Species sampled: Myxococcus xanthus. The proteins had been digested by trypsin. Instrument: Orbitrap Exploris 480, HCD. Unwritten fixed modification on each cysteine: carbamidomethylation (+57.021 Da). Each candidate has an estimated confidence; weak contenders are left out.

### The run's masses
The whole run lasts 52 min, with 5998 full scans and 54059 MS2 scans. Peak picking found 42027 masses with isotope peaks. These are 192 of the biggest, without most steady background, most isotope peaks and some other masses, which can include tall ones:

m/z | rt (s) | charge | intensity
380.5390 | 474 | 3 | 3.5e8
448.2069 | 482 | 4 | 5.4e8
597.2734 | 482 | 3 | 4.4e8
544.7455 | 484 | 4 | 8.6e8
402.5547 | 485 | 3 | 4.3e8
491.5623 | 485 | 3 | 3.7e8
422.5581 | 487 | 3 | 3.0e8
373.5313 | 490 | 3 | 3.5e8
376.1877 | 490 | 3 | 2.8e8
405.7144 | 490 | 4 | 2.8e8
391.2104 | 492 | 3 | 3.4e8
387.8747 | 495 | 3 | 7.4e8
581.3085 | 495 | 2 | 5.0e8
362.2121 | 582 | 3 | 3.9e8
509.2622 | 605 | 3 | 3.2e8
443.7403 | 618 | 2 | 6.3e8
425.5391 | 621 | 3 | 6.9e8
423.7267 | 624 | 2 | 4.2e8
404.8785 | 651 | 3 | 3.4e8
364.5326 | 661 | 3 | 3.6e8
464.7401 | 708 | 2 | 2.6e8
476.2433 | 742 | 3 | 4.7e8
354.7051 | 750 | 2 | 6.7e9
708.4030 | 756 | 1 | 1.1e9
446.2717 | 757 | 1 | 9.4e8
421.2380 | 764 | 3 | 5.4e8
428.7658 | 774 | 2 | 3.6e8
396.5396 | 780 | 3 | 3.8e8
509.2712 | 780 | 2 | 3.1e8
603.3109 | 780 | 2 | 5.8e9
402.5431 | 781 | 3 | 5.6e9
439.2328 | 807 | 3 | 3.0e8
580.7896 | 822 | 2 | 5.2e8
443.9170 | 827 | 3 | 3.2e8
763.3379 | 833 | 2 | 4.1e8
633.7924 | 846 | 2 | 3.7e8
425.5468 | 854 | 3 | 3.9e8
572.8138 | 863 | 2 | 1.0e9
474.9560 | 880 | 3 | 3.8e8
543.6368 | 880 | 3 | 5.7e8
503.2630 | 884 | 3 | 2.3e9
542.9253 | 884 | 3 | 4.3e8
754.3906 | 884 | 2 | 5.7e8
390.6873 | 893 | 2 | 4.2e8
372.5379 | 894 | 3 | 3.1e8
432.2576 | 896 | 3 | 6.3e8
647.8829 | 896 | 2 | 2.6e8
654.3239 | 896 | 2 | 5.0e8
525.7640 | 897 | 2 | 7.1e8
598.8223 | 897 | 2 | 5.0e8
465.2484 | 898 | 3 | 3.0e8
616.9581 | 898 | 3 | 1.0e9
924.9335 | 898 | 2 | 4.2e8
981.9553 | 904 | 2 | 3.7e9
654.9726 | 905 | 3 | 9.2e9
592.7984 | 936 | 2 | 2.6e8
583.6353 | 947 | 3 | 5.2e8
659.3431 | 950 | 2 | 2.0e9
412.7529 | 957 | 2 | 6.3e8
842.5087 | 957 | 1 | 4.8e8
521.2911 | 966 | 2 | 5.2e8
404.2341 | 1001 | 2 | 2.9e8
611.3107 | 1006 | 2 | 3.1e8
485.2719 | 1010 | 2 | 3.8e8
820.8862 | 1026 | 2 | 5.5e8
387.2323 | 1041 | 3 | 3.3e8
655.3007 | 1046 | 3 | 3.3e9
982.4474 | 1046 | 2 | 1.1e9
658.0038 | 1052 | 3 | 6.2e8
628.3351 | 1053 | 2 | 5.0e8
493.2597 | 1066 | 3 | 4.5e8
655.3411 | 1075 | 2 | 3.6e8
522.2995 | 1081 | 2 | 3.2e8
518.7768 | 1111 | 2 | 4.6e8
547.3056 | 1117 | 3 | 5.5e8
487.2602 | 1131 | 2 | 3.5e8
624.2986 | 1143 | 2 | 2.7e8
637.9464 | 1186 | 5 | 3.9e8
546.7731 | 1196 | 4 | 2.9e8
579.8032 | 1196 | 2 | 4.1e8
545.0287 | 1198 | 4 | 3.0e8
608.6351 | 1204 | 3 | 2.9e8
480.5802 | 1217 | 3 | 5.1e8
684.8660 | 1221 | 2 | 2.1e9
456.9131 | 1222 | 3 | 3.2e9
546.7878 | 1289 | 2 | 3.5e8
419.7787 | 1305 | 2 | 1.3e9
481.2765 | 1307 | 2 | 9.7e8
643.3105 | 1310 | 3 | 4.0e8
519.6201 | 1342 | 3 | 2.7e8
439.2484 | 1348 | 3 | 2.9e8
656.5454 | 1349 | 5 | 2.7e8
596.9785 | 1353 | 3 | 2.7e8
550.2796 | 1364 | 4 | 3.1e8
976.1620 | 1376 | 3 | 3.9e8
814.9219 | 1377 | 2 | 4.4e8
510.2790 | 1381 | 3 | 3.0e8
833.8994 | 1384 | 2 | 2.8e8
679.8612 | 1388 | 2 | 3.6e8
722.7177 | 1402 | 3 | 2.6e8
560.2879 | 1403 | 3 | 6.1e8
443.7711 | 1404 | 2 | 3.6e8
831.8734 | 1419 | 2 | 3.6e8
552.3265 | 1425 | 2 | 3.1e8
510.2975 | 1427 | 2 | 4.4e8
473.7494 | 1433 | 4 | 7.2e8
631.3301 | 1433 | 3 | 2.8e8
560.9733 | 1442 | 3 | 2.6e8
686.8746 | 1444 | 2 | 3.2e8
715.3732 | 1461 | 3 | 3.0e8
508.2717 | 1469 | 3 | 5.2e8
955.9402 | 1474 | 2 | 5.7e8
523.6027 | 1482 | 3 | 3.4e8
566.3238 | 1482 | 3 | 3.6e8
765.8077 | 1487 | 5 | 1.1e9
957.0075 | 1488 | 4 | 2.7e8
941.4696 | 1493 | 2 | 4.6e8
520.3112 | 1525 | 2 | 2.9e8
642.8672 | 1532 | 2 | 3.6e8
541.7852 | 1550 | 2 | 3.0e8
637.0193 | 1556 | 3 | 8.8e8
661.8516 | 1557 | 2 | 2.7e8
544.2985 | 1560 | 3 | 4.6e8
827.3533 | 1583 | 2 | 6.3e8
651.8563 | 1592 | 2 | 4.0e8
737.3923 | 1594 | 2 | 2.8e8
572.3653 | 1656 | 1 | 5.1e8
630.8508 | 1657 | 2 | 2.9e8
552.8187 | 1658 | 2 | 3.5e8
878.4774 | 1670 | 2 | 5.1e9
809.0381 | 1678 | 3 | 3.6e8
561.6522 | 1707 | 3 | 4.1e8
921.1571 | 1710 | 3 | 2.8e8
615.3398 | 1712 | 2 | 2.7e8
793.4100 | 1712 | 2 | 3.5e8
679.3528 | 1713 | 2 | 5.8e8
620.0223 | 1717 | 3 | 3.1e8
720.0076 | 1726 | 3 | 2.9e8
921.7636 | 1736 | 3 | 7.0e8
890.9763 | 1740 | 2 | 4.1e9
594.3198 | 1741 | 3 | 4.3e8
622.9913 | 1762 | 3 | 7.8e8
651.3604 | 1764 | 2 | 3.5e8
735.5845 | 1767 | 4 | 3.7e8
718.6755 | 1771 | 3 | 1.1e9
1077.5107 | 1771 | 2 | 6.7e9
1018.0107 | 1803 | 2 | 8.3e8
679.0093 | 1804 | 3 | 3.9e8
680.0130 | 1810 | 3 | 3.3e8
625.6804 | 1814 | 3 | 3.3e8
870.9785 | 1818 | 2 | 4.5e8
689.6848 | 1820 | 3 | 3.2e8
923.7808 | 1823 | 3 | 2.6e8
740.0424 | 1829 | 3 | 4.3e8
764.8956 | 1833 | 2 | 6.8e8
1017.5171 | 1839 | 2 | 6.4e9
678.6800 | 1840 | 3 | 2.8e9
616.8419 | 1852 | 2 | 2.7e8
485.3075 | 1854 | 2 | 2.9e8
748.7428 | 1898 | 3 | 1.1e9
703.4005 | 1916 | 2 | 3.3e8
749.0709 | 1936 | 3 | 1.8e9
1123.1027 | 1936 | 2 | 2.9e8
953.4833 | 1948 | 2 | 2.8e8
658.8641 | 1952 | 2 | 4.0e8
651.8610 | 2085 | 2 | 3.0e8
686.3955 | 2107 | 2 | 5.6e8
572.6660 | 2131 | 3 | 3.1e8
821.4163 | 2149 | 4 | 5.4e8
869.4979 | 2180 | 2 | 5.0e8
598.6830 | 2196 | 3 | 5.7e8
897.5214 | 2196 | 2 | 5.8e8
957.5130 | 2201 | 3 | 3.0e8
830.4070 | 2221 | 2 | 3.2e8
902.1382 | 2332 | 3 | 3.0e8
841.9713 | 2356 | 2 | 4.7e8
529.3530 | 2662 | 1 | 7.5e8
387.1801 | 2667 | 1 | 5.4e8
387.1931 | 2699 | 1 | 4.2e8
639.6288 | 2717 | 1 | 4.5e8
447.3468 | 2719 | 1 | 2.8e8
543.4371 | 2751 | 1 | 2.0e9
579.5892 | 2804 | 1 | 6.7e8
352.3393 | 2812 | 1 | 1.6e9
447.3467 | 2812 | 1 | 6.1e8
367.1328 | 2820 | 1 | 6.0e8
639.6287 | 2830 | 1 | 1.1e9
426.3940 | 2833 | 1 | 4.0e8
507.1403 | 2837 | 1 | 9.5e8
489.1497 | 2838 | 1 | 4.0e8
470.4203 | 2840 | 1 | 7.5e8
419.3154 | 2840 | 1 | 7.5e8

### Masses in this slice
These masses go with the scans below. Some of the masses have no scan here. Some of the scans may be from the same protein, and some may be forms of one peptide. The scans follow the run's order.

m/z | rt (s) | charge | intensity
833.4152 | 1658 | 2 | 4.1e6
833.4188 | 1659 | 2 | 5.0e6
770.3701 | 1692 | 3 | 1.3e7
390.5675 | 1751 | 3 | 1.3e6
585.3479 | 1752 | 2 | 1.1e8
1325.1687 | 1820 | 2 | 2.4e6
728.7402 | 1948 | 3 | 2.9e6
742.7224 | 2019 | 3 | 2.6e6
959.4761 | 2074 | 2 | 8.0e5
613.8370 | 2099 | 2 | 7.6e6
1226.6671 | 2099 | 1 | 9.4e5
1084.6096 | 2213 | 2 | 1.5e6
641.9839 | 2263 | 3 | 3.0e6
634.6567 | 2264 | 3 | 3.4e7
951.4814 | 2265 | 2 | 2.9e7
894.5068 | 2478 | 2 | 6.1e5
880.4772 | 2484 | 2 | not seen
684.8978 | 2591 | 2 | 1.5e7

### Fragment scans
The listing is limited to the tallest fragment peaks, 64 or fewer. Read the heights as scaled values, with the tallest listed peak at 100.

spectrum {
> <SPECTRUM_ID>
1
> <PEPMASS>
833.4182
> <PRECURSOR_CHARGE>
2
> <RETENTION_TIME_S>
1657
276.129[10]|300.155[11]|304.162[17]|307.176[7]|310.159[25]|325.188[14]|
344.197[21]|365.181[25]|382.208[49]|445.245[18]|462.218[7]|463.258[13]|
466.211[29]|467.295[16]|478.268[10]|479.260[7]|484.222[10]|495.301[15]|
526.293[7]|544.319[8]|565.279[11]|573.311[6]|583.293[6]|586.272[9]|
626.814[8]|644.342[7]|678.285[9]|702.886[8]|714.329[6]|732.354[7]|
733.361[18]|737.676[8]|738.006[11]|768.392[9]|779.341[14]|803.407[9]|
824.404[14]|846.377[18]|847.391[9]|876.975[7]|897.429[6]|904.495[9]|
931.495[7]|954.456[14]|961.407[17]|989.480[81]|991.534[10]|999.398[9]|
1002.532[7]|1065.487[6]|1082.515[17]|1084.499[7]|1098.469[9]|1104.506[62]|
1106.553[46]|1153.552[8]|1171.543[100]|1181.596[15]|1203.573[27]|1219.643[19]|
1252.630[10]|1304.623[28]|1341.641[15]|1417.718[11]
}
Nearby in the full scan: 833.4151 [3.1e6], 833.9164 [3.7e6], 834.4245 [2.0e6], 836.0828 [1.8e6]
Assignments: 462.218 y4 | 779.341 y7 +TTD | 989.480 y9 +PL | 1104.506 y10 +D | 1203.573 y11 +V | 1304.623 y12 +T | 1417.718 y13 +I | 463.258 b4 | 344.197 b3-H2O | 445.245 b4-H2O | 544.319 b5-H2O | 824.404 p-H2O++
ID: FTITVDPLTTDADEK
Confidence in the match: 0.50
Other contenders: FTLTVDPLTTDADEK (confidence 0.50)
Protein: HEAT repeat domain-containing protein (Q8KRC8)

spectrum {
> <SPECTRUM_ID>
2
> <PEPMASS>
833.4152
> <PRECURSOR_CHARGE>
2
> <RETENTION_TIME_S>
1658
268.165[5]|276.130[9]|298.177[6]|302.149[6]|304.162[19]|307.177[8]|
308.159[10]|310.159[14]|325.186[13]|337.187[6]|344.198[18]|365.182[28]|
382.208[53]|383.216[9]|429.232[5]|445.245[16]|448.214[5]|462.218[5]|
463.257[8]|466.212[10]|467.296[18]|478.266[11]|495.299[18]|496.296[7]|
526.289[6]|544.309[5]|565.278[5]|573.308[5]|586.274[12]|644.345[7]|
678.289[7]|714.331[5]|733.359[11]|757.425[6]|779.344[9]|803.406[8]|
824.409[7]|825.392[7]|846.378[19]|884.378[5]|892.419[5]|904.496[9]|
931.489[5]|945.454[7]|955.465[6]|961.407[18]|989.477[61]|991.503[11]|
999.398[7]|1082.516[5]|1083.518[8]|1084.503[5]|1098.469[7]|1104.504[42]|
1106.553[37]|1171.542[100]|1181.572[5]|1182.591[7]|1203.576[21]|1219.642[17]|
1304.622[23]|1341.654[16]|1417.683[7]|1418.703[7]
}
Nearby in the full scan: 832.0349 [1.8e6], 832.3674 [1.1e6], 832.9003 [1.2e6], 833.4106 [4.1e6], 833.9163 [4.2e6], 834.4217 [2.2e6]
Assignments: 462.218 y4 | 678.289 y6 +TD | 779.344 y7 +T | 892.419 y8 +L | 989.477 y9 +P | 1104.504 y10 +D | 1203.576 y11 +V | 1304.622 y12 +T | 1417.683 y13 +I | 463.257 b4 | 344.198 b3-H2O | 445.245 b4-H2O | 544.309 b5-H2O | 824.409 p-H2O++ | 429.232 internal-ITVD
ID: FTITVDPLTTDADEK
Confidence in the match: 0.50
Other contenders: FTLTVDPLTTDADEK (confidence 0.50)
Protein: HEAT repeat domain-containing protein (Q8KRC8)

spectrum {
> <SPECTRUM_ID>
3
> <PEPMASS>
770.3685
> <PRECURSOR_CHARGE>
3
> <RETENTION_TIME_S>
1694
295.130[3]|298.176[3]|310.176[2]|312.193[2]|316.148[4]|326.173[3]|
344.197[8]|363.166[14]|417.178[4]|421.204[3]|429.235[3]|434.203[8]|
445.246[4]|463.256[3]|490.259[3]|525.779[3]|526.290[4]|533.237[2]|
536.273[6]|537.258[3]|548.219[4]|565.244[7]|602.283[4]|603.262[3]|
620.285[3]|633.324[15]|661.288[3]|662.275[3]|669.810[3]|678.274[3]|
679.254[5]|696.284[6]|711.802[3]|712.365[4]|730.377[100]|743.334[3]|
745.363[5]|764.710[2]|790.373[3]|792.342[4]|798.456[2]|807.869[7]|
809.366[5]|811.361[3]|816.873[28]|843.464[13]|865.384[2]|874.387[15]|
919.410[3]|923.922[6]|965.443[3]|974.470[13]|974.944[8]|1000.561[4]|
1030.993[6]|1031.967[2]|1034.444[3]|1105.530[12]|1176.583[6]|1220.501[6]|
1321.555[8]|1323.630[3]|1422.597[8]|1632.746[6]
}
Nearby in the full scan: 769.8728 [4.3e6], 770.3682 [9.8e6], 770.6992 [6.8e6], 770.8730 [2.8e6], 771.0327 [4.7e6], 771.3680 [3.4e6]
Assignments: 295.130 y2 +FE | 533.237 y4 +HT | 662.275 y5 +E | 790.373 y6 +K | 919.410 y7 +E | 1034.444 y8 +D | 1220.501 y10 +DA | 1321.555 y11 +T | 661.288 y11++ | 1422.597 y12 +T | 711.802 y12++ | 1632.746 y14 +PL | 816.873 y14++ | 874.387 y15++ +D | 923.922 y16++ +V | 1030.993 y18++ +IT | 463.256 b4 | 807.869 y14-H2O++ | 865.384 y15-H2O++ | 965.443 y17-H2O++ | 344.197 b3-H2O | 445.246 b4-H2O | 312.193 internal-PLT | 316.148 internal-TVD | 326.173 internal-DPL | 429.235 internal-ITVD
ID: FTITVDPLTTDADEKEHTFE
Confidence in the match: 0.50
Other contenders: FTLTVDPLTTDADEKEHTFE (confidence 0.50)
Protein: HEAT repeat domain-containing protein (Q8KRC8)

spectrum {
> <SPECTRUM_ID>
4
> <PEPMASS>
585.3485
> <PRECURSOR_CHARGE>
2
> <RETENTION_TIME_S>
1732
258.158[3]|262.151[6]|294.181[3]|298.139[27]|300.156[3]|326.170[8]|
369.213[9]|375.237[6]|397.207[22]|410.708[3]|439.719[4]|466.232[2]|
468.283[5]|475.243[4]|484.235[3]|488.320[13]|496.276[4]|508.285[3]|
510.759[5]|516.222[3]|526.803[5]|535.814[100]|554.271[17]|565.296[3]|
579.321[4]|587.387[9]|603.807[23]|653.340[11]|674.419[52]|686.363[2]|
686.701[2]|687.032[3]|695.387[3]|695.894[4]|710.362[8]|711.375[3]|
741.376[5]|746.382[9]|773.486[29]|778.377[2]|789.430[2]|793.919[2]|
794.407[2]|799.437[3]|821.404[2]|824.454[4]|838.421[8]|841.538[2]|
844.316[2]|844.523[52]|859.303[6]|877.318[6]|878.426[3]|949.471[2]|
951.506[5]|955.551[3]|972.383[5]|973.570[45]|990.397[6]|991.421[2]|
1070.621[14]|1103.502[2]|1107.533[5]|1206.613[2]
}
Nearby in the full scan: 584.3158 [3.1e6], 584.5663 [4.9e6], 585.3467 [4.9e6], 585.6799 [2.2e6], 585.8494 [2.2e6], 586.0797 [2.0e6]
Assignments: 262.151 y2 +SR | 375.237 y3 +L | 488.320 y4 +L | 587.387 y5 +V | 674.419 y6 +S | 773.486 y7 +V | 844.523 y8 +A | 973.570 y9 +E | 1070.621 y10 +P | 535.814 y10++ | 326.170 b3 +VPE | 397.207 b4 +A | 496.276 b5 +V | 955.551 y9-H2O | 526.803 y10-H2O++ | 565.296 b6-H2O | 369.213 a4 | 468.283 a5 | 298.139 internal-PEA | 300.156 internal-EAV
ID: VPEAVSVLLSR
Confidence in the match: 0.99
Protein: HEAT repeat domain-containing protein (Q8KRC8)
Probably mixed in: AFLQMAYGLR (2+, m/z 585.31): 508.285 y4 | 579.321 y5 | 710.362 y6 | 838.421 y7 | 951.506 y8

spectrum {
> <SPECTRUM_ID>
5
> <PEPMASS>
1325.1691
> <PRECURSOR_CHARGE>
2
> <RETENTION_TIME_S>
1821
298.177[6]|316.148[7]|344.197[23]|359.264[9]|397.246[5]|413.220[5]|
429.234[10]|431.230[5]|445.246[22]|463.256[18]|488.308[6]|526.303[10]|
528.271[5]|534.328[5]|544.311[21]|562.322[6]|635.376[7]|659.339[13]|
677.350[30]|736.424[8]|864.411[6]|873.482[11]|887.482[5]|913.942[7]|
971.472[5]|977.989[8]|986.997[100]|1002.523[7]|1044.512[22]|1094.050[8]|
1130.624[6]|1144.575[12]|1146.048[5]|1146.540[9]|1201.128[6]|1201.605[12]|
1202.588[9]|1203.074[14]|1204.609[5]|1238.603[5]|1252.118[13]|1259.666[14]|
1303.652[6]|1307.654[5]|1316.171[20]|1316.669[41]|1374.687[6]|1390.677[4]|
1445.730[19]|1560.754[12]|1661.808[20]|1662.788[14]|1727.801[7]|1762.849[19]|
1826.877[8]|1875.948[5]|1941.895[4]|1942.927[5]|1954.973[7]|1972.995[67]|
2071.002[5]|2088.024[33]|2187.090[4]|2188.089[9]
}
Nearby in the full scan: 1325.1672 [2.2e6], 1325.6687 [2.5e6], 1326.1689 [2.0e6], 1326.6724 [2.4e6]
Assignments: 359.264 y3 +LVK | 488.308 y4 +E | 635.376 y5 +F | 736.424 y6 +T | 873.482 y7 +H | 1002.523 y8 +E | 1130.624 y9 +K | 1259.666 y10 +E | 1374.687 y11 +D | 1445.730 y12 +A | 1560.754 y13 +D | 1661.808 y14 +T | 1762.849 y15 +T | 1875.948 y16 +L | 1972.995 y17 +P | 986.997 y17++ | 2088.024 y18 +D | 1044.512 y18++ | 2187.090 y19 +V | 1094.050 y19++ | 1144.575 y20++ +T | 1201.128 y21++ +I | 463.256 b4 | 562.322 b5 +V | 677.350 b6 +D | 887.482 b8 +PL | 1204.609 b11 +TTD | 1390.677 b13 +AD | 1146.048 b20++ | 1202.588 b21++ +L | 1252.118 b22++ +V | 1954.973 y17-H2O | 977.989 y17-H2O++ | 2071.002 y18-NH3 | 344.197 b3-H2O | 445.246 b4-H2O | 544.311 b5-H2O | 659.339 b6-H2O | 534.328 a5 | 1316.171 p-H2O++ | 1316.669 p-NH3++ | 429.234 internal-ITVD | 528.271 internal-PLTTD | 1146.540 b20++ iso1 | 2188.089 y19 iso1
ID: FTITVDPLTTDADEKEHTFELVK
Confidence in the match: 0.50
Other contenders: FTLTVDPLTTDADEKEHTFELVK (confidence 0.50)
Protein: HEAT repeat domain-containing protein (Q8KRC8)

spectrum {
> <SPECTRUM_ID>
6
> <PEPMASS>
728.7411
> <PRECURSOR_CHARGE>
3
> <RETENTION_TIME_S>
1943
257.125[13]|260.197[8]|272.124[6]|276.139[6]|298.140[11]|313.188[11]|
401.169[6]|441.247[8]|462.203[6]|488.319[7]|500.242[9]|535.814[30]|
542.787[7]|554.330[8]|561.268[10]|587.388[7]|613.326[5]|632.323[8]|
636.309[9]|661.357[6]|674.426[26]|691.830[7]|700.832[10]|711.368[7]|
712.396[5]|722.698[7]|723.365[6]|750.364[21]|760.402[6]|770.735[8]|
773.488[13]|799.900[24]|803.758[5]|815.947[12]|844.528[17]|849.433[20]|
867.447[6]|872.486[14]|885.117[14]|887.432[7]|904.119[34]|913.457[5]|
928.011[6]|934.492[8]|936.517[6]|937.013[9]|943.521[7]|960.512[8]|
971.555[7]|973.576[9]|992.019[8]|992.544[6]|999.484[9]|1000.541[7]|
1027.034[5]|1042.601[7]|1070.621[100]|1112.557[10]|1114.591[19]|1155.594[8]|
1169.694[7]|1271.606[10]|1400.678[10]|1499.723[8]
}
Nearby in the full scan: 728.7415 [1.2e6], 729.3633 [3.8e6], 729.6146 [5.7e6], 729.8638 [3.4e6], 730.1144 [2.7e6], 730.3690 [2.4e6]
Compared with scan 4, the neutral mass is about 1014.52 Da heavier. Shared peaks include scan 4's y4, y5, y6, y7, y8, y9, y10 and y10++.
Assignments: 488.319 y4 | 587.388 y5 +V | 674.426 y6 +S | 773.488 y7 +V | 844.528 y8 +A | 973.576 y9 +E | 1070.621 y10 +P | 535.814 y10++ | 1169.694 y11 +V | 815.947 y15++ | 872.486 y16++ +L | 936.517 y17++ +Q | 1000.541 y18++ +Q | 313.188 b3 +AIQ | 441.247 b4 +Q | 554.330 b5 +L | 887.432 b8 +GEM[Oxidation] | 1114.591 b10 +KV | 928.011 y17-NH3++ | 723.365 b7-NH3 | 257.125 internal-QQ | 276.139 internal-M[Oxidation]K | 298.140 internal-PEA | 462.203 internal-GEM[Oxidation]K | 937.013 y17++ iso1
ID: AIQQLGEM[Oxidation]KVPEAVSVLLSR
Confidence in the match: 0.99
Protein: HEAT repeat domain-containing protein (Q8KRC8)

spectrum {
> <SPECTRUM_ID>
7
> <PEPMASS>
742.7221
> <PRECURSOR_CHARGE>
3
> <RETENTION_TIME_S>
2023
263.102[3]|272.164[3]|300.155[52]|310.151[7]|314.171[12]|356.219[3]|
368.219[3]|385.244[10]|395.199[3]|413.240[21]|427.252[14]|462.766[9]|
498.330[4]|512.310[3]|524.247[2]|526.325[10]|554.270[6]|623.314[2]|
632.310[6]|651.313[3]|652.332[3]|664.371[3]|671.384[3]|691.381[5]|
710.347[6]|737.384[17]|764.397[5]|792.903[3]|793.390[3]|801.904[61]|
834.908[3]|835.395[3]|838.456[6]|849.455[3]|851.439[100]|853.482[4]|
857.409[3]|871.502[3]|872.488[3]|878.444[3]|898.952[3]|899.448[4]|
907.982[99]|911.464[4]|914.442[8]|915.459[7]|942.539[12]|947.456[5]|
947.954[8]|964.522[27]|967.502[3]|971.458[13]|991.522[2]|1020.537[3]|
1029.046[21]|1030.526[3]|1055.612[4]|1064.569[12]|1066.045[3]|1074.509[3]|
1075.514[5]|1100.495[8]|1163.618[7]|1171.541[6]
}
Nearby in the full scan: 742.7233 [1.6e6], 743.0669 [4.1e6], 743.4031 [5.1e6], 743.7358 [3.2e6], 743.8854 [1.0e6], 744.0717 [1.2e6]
Assignments: 395.199 y3 +GYR | 524.247 y4 +E | 623.314 y5 +V | 710.347 y6 +S | 857.409 y7 +F | 914.442 y8 +G | 971.458 y9 +G | 1100.495 y10 +E | 1171.541 y11 +A | 671.384 b6 | 871.502 b8 +LS | 942.539 b9 +A | 1055.612 b10 +L | 853.482 b8-H2O | 427.252 b8-H2O++ | 462.766 b9-H2O++ | 314.171 internal-LAE | 385.244 internal-LSAL
ID: RVQTSVLSALAEGGFSVEGYR
Confidence in the match: 0.98
Protein: HEAT repeat domain-containing protein (Q8KRC8)

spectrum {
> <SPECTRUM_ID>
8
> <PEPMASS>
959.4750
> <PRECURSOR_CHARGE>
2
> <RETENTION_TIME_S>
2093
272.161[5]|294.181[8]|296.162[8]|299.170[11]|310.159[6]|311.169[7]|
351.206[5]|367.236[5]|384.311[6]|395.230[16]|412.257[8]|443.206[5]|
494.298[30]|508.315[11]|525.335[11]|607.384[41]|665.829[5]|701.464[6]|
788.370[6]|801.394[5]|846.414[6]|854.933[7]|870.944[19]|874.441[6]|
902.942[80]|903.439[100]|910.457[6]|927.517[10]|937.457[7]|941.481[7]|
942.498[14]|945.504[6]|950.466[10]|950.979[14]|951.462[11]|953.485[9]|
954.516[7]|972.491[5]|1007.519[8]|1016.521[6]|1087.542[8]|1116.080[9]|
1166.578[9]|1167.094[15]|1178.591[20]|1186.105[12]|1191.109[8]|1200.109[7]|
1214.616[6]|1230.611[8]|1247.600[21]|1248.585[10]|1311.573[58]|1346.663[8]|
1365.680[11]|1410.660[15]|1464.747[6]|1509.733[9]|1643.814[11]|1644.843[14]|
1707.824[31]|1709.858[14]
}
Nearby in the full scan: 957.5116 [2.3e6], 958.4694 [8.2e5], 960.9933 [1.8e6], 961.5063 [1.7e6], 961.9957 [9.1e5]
Assignments: 1311.573 y11 | 1410.660 y12 +V | 1509.733 y13 +V | 1707.824 y15 +PT | 902.942 y16++ +P | 508.315 b5 | 607.384 b6 +V | 1346.663 y12-CH4SO | 1643.814 y15-CH4SO | 870.944 y16-CH4SO++ | 950.979 p-NH3++ | 296.162 internal-PPT | 395.230 internal-PPTV | 494.298 internal-PPTVV | 903.439 y16++ iso1
ID: IPPTVVPFLEDM[Oxidation]SDDVK
Confidence in the match: 0.90
Protein: HEAT repeat domain-containing protein (Q8KRC8)

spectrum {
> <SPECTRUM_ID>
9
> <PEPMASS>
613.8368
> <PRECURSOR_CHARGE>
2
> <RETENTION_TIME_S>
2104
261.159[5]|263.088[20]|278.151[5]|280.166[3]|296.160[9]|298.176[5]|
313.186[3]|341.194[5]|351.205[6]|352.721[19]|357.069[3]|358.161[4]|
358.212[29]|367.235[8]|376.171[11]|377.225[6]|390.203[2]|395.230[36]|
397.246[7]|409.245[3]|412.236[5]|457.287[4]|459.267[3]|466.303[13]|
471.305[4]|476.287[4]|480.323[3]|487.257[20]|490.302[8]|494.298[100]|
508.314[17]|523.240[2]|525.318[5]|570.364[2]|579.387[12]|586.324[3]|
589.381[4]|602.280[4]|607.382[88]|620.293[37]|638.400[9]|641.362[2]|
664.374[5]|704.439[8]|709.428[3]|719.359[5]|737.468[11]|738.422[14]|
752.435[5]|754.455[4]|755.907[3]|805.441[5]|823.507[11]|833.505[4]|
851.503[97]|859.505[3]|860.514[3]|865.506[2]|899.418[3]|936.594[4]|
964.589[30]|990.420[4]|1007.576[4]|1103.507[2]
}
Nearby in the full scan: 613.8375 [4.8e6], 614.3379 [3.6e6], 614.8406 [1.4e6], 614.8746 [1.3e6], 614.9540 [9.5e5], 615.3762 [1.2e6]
Compared with scan 8, this peptide measures about 691.28 Da lighter. Shared peaks include scan 8's b5 and b6. Shifted by that mass: that scan's y11 to 620.293 (y5 here).
Assignments: 263.088 y2 +ED | 376.171 y3 +L | 523.240 y4 +F | 620.293 y5 +P | 719.359 y6 +V | 409.245 b4 | 508.314 b5 +V | 607.382 b6 +V | 704.439 b7 +P | 851.503 b8 +F | 964.589 b9 +L | 358.161 y3-H2O | 602.280 y5-H2O | 490.302 b5-H2O | 579.387 a6 | 823.507 a8 | 936.594 a9 | 261.159 internal-FL | 278.151 internal-PPT-H2O | 280.166 internal-PTV-H2O | 296.160 internal-PPT | 298.176 internal-PTV | 358.212 internal-PFL | 390.203 internal-FLE | 395.230 internal-PPTV | 397.246 internal-PTVV | 487.257 internal-PFLE | 494.298 internal-PPTVV | 641.362 internal-PTVVPF
ID: IPPTVVPFLED
Confidence in the match: 0.99
Protein: HEAT repeat domain-containing protein (Q8KRC8)

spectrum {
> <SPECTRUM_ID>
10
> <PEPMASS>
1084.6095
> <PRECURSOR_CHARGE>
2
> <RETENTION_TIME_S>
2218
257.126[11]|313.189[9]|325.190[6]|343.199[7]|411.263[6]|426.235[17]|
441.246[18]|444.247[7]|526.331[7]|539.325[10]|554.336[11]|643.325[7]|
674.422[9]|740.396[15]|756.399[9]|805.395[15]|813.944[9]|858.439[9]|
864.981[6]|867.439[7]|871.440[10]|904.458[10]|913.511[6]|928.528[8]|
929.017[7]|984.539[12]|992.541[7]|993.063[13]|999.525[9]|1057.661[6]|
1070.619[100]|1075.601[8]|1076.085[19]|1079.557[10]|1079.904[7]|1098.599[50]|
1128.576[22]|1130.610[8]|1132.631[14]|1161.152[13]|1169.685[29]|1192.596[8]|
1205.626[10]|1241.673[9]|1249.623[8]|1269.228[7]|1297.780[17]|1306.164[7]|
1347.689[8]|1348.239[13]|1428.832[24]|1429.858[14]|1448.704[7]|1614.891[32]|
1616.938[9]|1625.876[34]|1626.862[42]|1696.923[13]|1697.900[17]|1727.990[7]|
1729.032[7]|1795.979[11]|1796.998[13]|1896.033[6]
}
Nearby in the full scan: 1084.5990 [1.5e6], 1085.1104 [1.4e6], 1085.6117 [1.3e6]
Relative to scan 6, this peptide measures about 16.00 Da lighter. The peaks in common include that scan's b3, b4, b5, y6, y10 and y11. Moved by the same mass, divided by the ion's charge: that scan's b8 to 871.440, b10 to 1098.599, y17++ to 928.528, y18++ to 992.541.
Assignments: 674.422 y6 | 1070.619 y10 | 1169.685 y11 +V | 1297.780 y12 +K | 1428.832 y13 +M | 1614.891 y15 +GE | 1727.990 y16 +L | 928.528 y17++ +Q | 992.541 y18++ +Q | 313.189 b3 +AIQ | 441.246 b4 +Q | 554.336 b5 +L | 740.396 b7 +GE | 871.440 b8 +M | 999.525 b9 +K | 1098.599 b10 +V | 1075.601 p-H2O++ | 1076.085 p-NH3++ | 257.126 internal-QQ
ID: AIQQLGEMKVPEAVSVLLSR
Confidence in the match: 0.90
Protein: HEAT repeat domain-containing protein (Q8KRC8)
Probably mixed in: TLQTICTLGPGTLVVAPTSVLPNWEAEVKR (3+, m/z 1084.26): 343.199 b3 | 444.247 b4 | 1128.576 y9 | 1241.673 y10 | 1625.876 y14 | 1795.979 y16

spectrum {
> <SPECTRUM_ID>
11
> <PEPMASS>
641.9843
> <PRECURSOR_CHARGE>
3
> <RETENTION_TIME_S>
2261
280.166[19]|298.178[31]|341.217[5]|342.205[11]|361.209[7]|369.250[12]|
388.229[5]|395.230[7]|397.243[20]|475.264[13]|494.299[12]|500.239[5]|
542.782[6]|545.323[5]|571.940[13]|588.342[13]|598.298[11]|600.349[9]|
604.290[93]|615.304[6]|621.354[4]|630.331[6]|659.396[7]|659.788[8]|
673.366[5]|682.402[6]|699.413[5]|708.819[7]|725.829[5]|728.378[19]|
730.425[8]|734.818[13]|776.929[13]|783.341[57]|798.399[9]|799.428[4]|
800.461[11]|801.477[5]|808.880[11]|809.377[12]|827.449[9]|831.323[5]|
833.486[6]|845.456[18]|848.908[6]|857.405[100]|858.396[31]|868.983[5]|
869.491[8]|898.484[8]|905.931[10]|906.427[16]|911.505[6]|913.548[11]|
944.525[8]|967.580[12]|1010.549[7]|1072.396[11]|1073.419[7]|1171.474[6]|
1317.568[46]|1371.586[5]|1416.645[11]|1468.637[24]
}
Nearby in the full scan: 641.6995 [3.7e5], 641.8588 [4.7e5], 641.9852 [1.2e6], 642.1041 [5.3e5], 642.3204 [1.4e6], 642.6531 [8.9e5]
Assignments: 361.209 y3 +DVK | 831.323 y7 | 1317.568 y11 | 1416.645 y12 +V | 708.819 y12++ | 808.880 y14++ +TV | 857.405 y15++ +P | 571.940 y15+++ | 905.931 y16++ +P | 604.290 y16+++ | 833.486 b8-H2O | 280.166 internal-PTV-H2O | 298.178 internal-PTV | 395.230 internal-PPTV | 397.243 internal-PTVV | 494.299 internal-PPTVV | 809.377 y14++ iso1 | 906.427 y16++ iso1
ID: IPPTVVPFLEDMSDDVK and a sodium ion in place of a proton (+21.982 Da), position not fixed by the fragments
Confidence in the match: 0.40
Protein: HEAT repeat domain-containing protein (Q8KRC8), if the peptide is right

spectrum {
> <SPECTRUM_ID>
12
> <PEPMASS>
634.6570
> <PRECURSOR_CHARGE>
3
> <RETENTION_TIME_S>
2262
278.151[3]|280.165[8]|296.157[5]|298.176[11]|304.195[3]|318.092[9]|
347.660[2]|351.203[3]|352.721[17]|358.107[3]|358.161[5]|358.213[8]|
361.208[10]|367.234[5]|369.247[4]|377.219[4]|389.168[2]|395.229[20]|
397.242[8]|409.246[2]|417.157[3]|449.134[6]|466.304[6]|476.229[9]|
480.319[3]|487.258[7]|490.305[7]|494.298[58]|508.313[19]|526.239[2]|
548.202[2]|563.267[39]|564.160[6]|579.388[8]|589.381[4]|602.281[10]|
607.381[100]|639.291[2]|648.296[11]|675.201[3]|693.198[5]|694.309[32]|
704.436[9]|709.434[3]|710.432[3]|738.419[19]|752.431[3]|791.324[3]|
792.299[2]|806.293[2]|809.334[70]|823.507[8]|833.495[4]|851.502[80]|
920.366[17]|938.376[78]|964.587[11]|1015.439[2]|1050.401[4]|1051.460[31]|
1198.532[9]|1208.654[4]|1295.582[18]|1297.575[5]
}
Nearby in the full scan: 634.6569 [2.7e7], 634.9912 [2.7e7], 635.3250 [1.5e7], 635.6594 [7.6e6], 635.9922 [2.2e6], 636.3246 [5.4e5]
Against scan 8, the neutral mass is about 15.99 Da lighter. Recurring here: scan 8's b5 and b6. Shifted by that mass: that scan's y11 to 1295.582.
Assignments: 361.208 y3 +DVK | 563.267 y5 +SD | 694.309 y6 +M | 347.660 y6++ | 809.334 y7 +D | 938.376 y8 +E | 1051.460 y9 +L | 526.239 y9++ | 1198.532 y10 +F | 1295.582 y11 +P | 648.296 y11++ | 409.246 b4 | 508.313 b5 +V | 607.381 b6 +V | 704.436 b7 +P | 851.502 b8 +F | 964.587 b9 +L | 1208.654 b11 +ED | 791.324 y7-H2O | 920.366 y8-H2O | 639.291 y11-H2O++ | 490.305 b5-H2O | 833.495 b8-H2O | 480.319 a5 | 579.388 a6 | 823.507 a8 | 280.165 internal-PTV-H2O | 298.176 internal-PTV | 318.092 internal-SDD | 358.161 internal-LED | 358.213 internal-PFL | 395.229 internal-PPTV | 397.242 internal-PTVV | 449.134 internal-DMSD | 487.258 internal-PFLE | 494.298 internal-PPTVV | 602.281 internal-PFLED
ID: IPPTVVPFLEDMSDDVK
Confidence in the match: 0.98
Protein: HEAT repeat domain-containing protein (Q8KRC8)

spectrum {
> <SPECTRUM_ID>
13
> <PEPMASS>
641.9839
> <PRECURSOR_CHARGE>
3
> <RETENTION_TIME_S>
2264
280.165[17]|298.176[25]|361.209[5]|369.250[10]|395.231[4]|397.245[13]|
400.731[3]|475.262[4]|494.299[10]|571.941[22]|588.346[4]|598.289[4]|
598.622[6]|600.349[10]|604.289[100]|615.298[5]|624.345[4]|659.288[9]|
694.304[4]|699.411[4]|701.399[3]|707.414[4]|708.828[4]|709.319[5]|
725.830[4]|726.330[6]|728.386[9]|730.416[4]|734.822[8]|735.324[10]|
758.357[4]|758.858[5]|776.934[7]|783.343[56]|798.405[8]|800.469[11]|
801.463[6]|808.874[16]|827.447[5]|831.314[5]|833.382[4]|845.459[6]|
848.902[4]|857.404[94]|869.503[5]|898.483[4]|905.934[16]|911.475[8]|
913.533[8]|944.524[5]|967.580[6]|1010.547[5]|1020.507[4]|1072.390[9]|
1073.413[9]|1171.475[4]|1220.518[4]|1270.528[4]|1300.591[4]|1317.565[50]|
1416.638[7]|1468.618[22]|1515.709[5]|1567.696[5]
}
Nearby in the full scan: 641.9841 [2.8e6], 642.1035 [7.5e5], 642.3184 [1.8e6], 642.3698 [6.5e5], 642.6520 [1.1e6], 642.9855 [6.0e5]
Against scan 12, this peptide measures about 21.98 Da heavier. The peaks in common include scan 12's y3 and y6. Moved by the same mass, divided by the ion's charge: that scan's y7 to 831.314, y10 to 1220.518, y11 to 1317.565, y11++ to 659.288.
Assignments: 361.209 y3 +DVK | 694.304 y6 +MSD | 831.314 y7 +D[Cation:Na] | 1220.518 y10 +FLE | 1317.565 y11 +P | 659.288 y11++ | 1416.638 y12 +V | 708.828 y12++ | 1515.709 y13 +V | 758.357 y13++ | 808.874 y14++ +T | 857.404 y15++ +P | 571.941 y15+++ | 905.934 y16++ +P | 604.289 y16+++ | 848.902 y15-NH3++ | 280.165 internal-PTV-H2O | 298.176 internal-PTV | 395.231 internal-PPTV | 397.245 internal-PTVV | 494.299 internal-PPTVV | 758.858 y13++ iso1
ID: IPPTVVPFLEDMSDDVK, carrying a sodium ion in place of a proton (+21.982 Da) at an undetermined site
Confidence in the match: 0.90
Protein: HEAT repeat domain-containing protein (Q8KRC8)

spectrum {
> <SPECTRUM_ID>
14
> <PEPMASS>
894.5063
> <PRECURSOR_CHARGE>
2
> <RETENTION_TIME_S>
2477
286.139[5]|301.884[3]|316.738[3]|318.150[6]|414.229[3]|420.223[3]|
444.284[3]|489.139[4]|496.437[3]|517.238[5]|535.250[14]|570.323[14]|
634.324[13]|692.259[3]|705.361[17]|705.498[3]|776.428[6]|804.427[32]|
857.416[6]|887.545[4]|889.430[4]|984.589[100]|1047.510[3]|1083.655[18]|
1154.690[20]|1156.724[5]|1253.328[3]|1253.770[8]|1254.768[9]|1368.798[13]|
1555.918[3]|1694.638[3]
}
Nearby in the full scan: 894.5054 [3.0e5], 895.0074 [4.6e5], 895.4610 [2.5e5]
Assignments: 887.545 y7 | 984.589 y8 +P | 1083.655 y9 +V | 1154.690 y10 +A | 1253.770 y11 +V | 1368.798 y12 +D | 420.223 b4 | 535.250 b5 +D | 634.324 b6 +V | 705.361 b7 +A | 804.427 b8 +V | 517.238 b5-H2O | 776.428 a8 | 286.139 internal-DVA | 1254.768 y11 iso1
ID: SFGKDVAVPPILEFLR
Confidence in the match: 0.90
Protein: HEAT repeat domain-containing protein (Q8KRC8)

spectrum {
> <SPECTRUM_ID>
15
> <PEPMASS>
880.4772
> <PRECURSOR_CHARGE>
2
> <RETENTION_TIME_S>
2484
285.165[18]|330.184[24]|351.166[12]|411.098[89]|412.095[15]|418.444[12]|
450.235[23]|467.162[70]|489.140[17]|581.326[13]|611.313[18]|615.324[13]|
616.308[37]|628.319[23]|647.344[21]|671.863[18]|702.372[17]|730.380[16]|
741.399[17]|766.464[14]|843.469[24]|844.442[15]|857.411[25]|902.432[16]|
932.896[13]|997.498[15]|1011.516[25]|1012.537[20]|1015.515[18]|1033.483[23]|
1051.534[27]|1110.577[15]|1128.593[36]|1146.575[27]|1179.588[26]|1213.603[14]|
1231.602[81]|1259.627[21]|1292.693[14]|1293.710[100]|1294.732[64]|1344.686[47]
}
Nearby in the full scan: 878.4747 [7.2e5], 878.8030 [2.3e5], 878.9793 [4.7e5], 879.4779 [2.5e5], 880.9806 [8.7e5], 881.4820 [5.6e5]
Assignments: none
ID: not identified

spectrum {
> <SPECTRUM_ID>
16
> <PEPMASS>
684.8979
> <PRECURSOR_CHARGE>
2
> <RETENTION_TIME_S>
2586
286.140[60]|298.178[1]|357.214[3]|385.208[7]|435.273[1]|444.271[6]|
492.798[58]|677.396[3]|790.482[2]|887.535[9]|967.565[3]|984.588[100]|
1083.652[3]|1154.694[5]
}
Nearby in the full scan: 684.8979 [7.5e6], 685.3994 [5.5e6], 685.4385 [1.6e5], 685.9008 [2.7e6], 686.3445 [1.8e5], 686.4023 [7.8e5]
Relative to scan 14, the neutral mass is about 419.22 Da lighter. Shared peaks include that scan's y7, y8, y9 and y10. Moved by the same mass: scan 14's b7 to 286.140 (b3 here), b8 to 385.208 (b4 here).
Assignments: 435.273 y3 +FLR | 677.396 y5 +LE | 790.482 y6 +I | 887.535 y7 +P | 444.271 y7++ | 984.588 y8 +P | 492.798 y8++ | 1083.652 y9 +V | 1154.694 y10 +A | 286.140 b3 +DVA | 385.208 b4 +V | 967.565 y8-NH3 | 357.214 a4
ID: DVAVPPILEFLR
Confidence in the match: 0.99
Protein: HEAT repeat domain-containing protein (Q8KRC8)

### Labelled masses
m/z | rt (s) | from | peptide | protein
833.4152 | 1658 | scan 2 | FTITVDPLTTDADEK (I or L uncertain) | HEAT repeat domain-containing protein (Q8KRC8)
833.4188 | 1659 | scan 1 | FTITVDPLTTDADEK (I or L uncertain) | HEAT repeat domain-containing protein (Q8KRC8)
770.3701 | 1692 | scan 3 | FTITVDPLTTDADEKEHTFE (I or L uncertain) | HEAT repeat domain-containing protein (Q8KRC8)
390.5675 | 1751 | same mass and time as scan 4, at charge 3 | VPEAVSVLLSR | HEAT repeat domain-containing protein (Q8KRC8)
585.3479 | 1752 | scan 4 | VPEAVSVLLSR | HEAT repeat domain-containing protein (Q8KRC8)
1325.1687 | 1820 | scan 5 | FTITVDPLTTDADEKEHTFELVK (I or L uncertain) | HEAT repeat domain-containing protein (Q8KRC8)
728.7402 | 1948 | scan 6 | AIQQLGEM[Oxidation]KVPEAVSVLLSR | HEAT repeat domain-containing protein (Q8KRC8)
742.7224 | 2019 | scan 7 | RVQTSVLSALAEGGFSVEGYR | HEAT repeat domain-containing protein (Q8KRC8)
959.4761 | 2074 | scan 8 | IPPTVVPFLEDM[Oxidation]SDDVK | HEAT repeat domain-containing protein (Q8KRC8)
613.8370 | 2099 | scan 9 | IPPTVVPFLED | HEAT repeat domain-containing protein (Q8KRC8)
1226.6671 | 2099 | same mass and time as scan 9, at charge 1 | IPPTVVPFLED | HEAT repeat domain-containing protein (Q8KRC8)
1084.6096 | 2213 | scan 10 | AIQQLGEMKVPEAVSVLLSR | HEAT repeat domain-containing protein (Q8KRC8)
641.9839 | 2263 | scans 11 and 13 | IPPTVVPFLEDMSDDVK with a sodium ion in place of a proton (+21.982 Da); the site is not settled | HEAT repeat domain-containing protein (Q8KRC8)
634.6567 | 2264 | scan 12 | IPPTVVPFLEDMSDDVK | HEAT repeat domain-containing protein (Q8KRC8)
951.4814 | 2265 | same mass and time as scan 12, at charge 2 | IPPTVVPFLEDMSDDVK | HEAT repeat domain-containing protein (Q8KRC8)
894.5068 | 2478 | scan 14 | SFGKDVAVPPILEFLR | HEAT repeat domain-containing protein (Q8KRC8)
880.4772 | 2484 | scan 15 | no label | -
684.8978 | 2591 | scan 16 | DVAVPPILEFLR | HEAT repeat domain-containing protein (Q8KRC8)

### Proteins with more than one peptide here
- Scans 1, 2, 3, 4, 5, 6, 7, 8, 9, 10, 12, 13, 14 and 16: 10 peptides of HEAT repeat domain-containing protein (Q8KRC8). These scans cover residues 36-94, 153-169 and 200-220 of its 243 residues. Scan 11 may belong here too.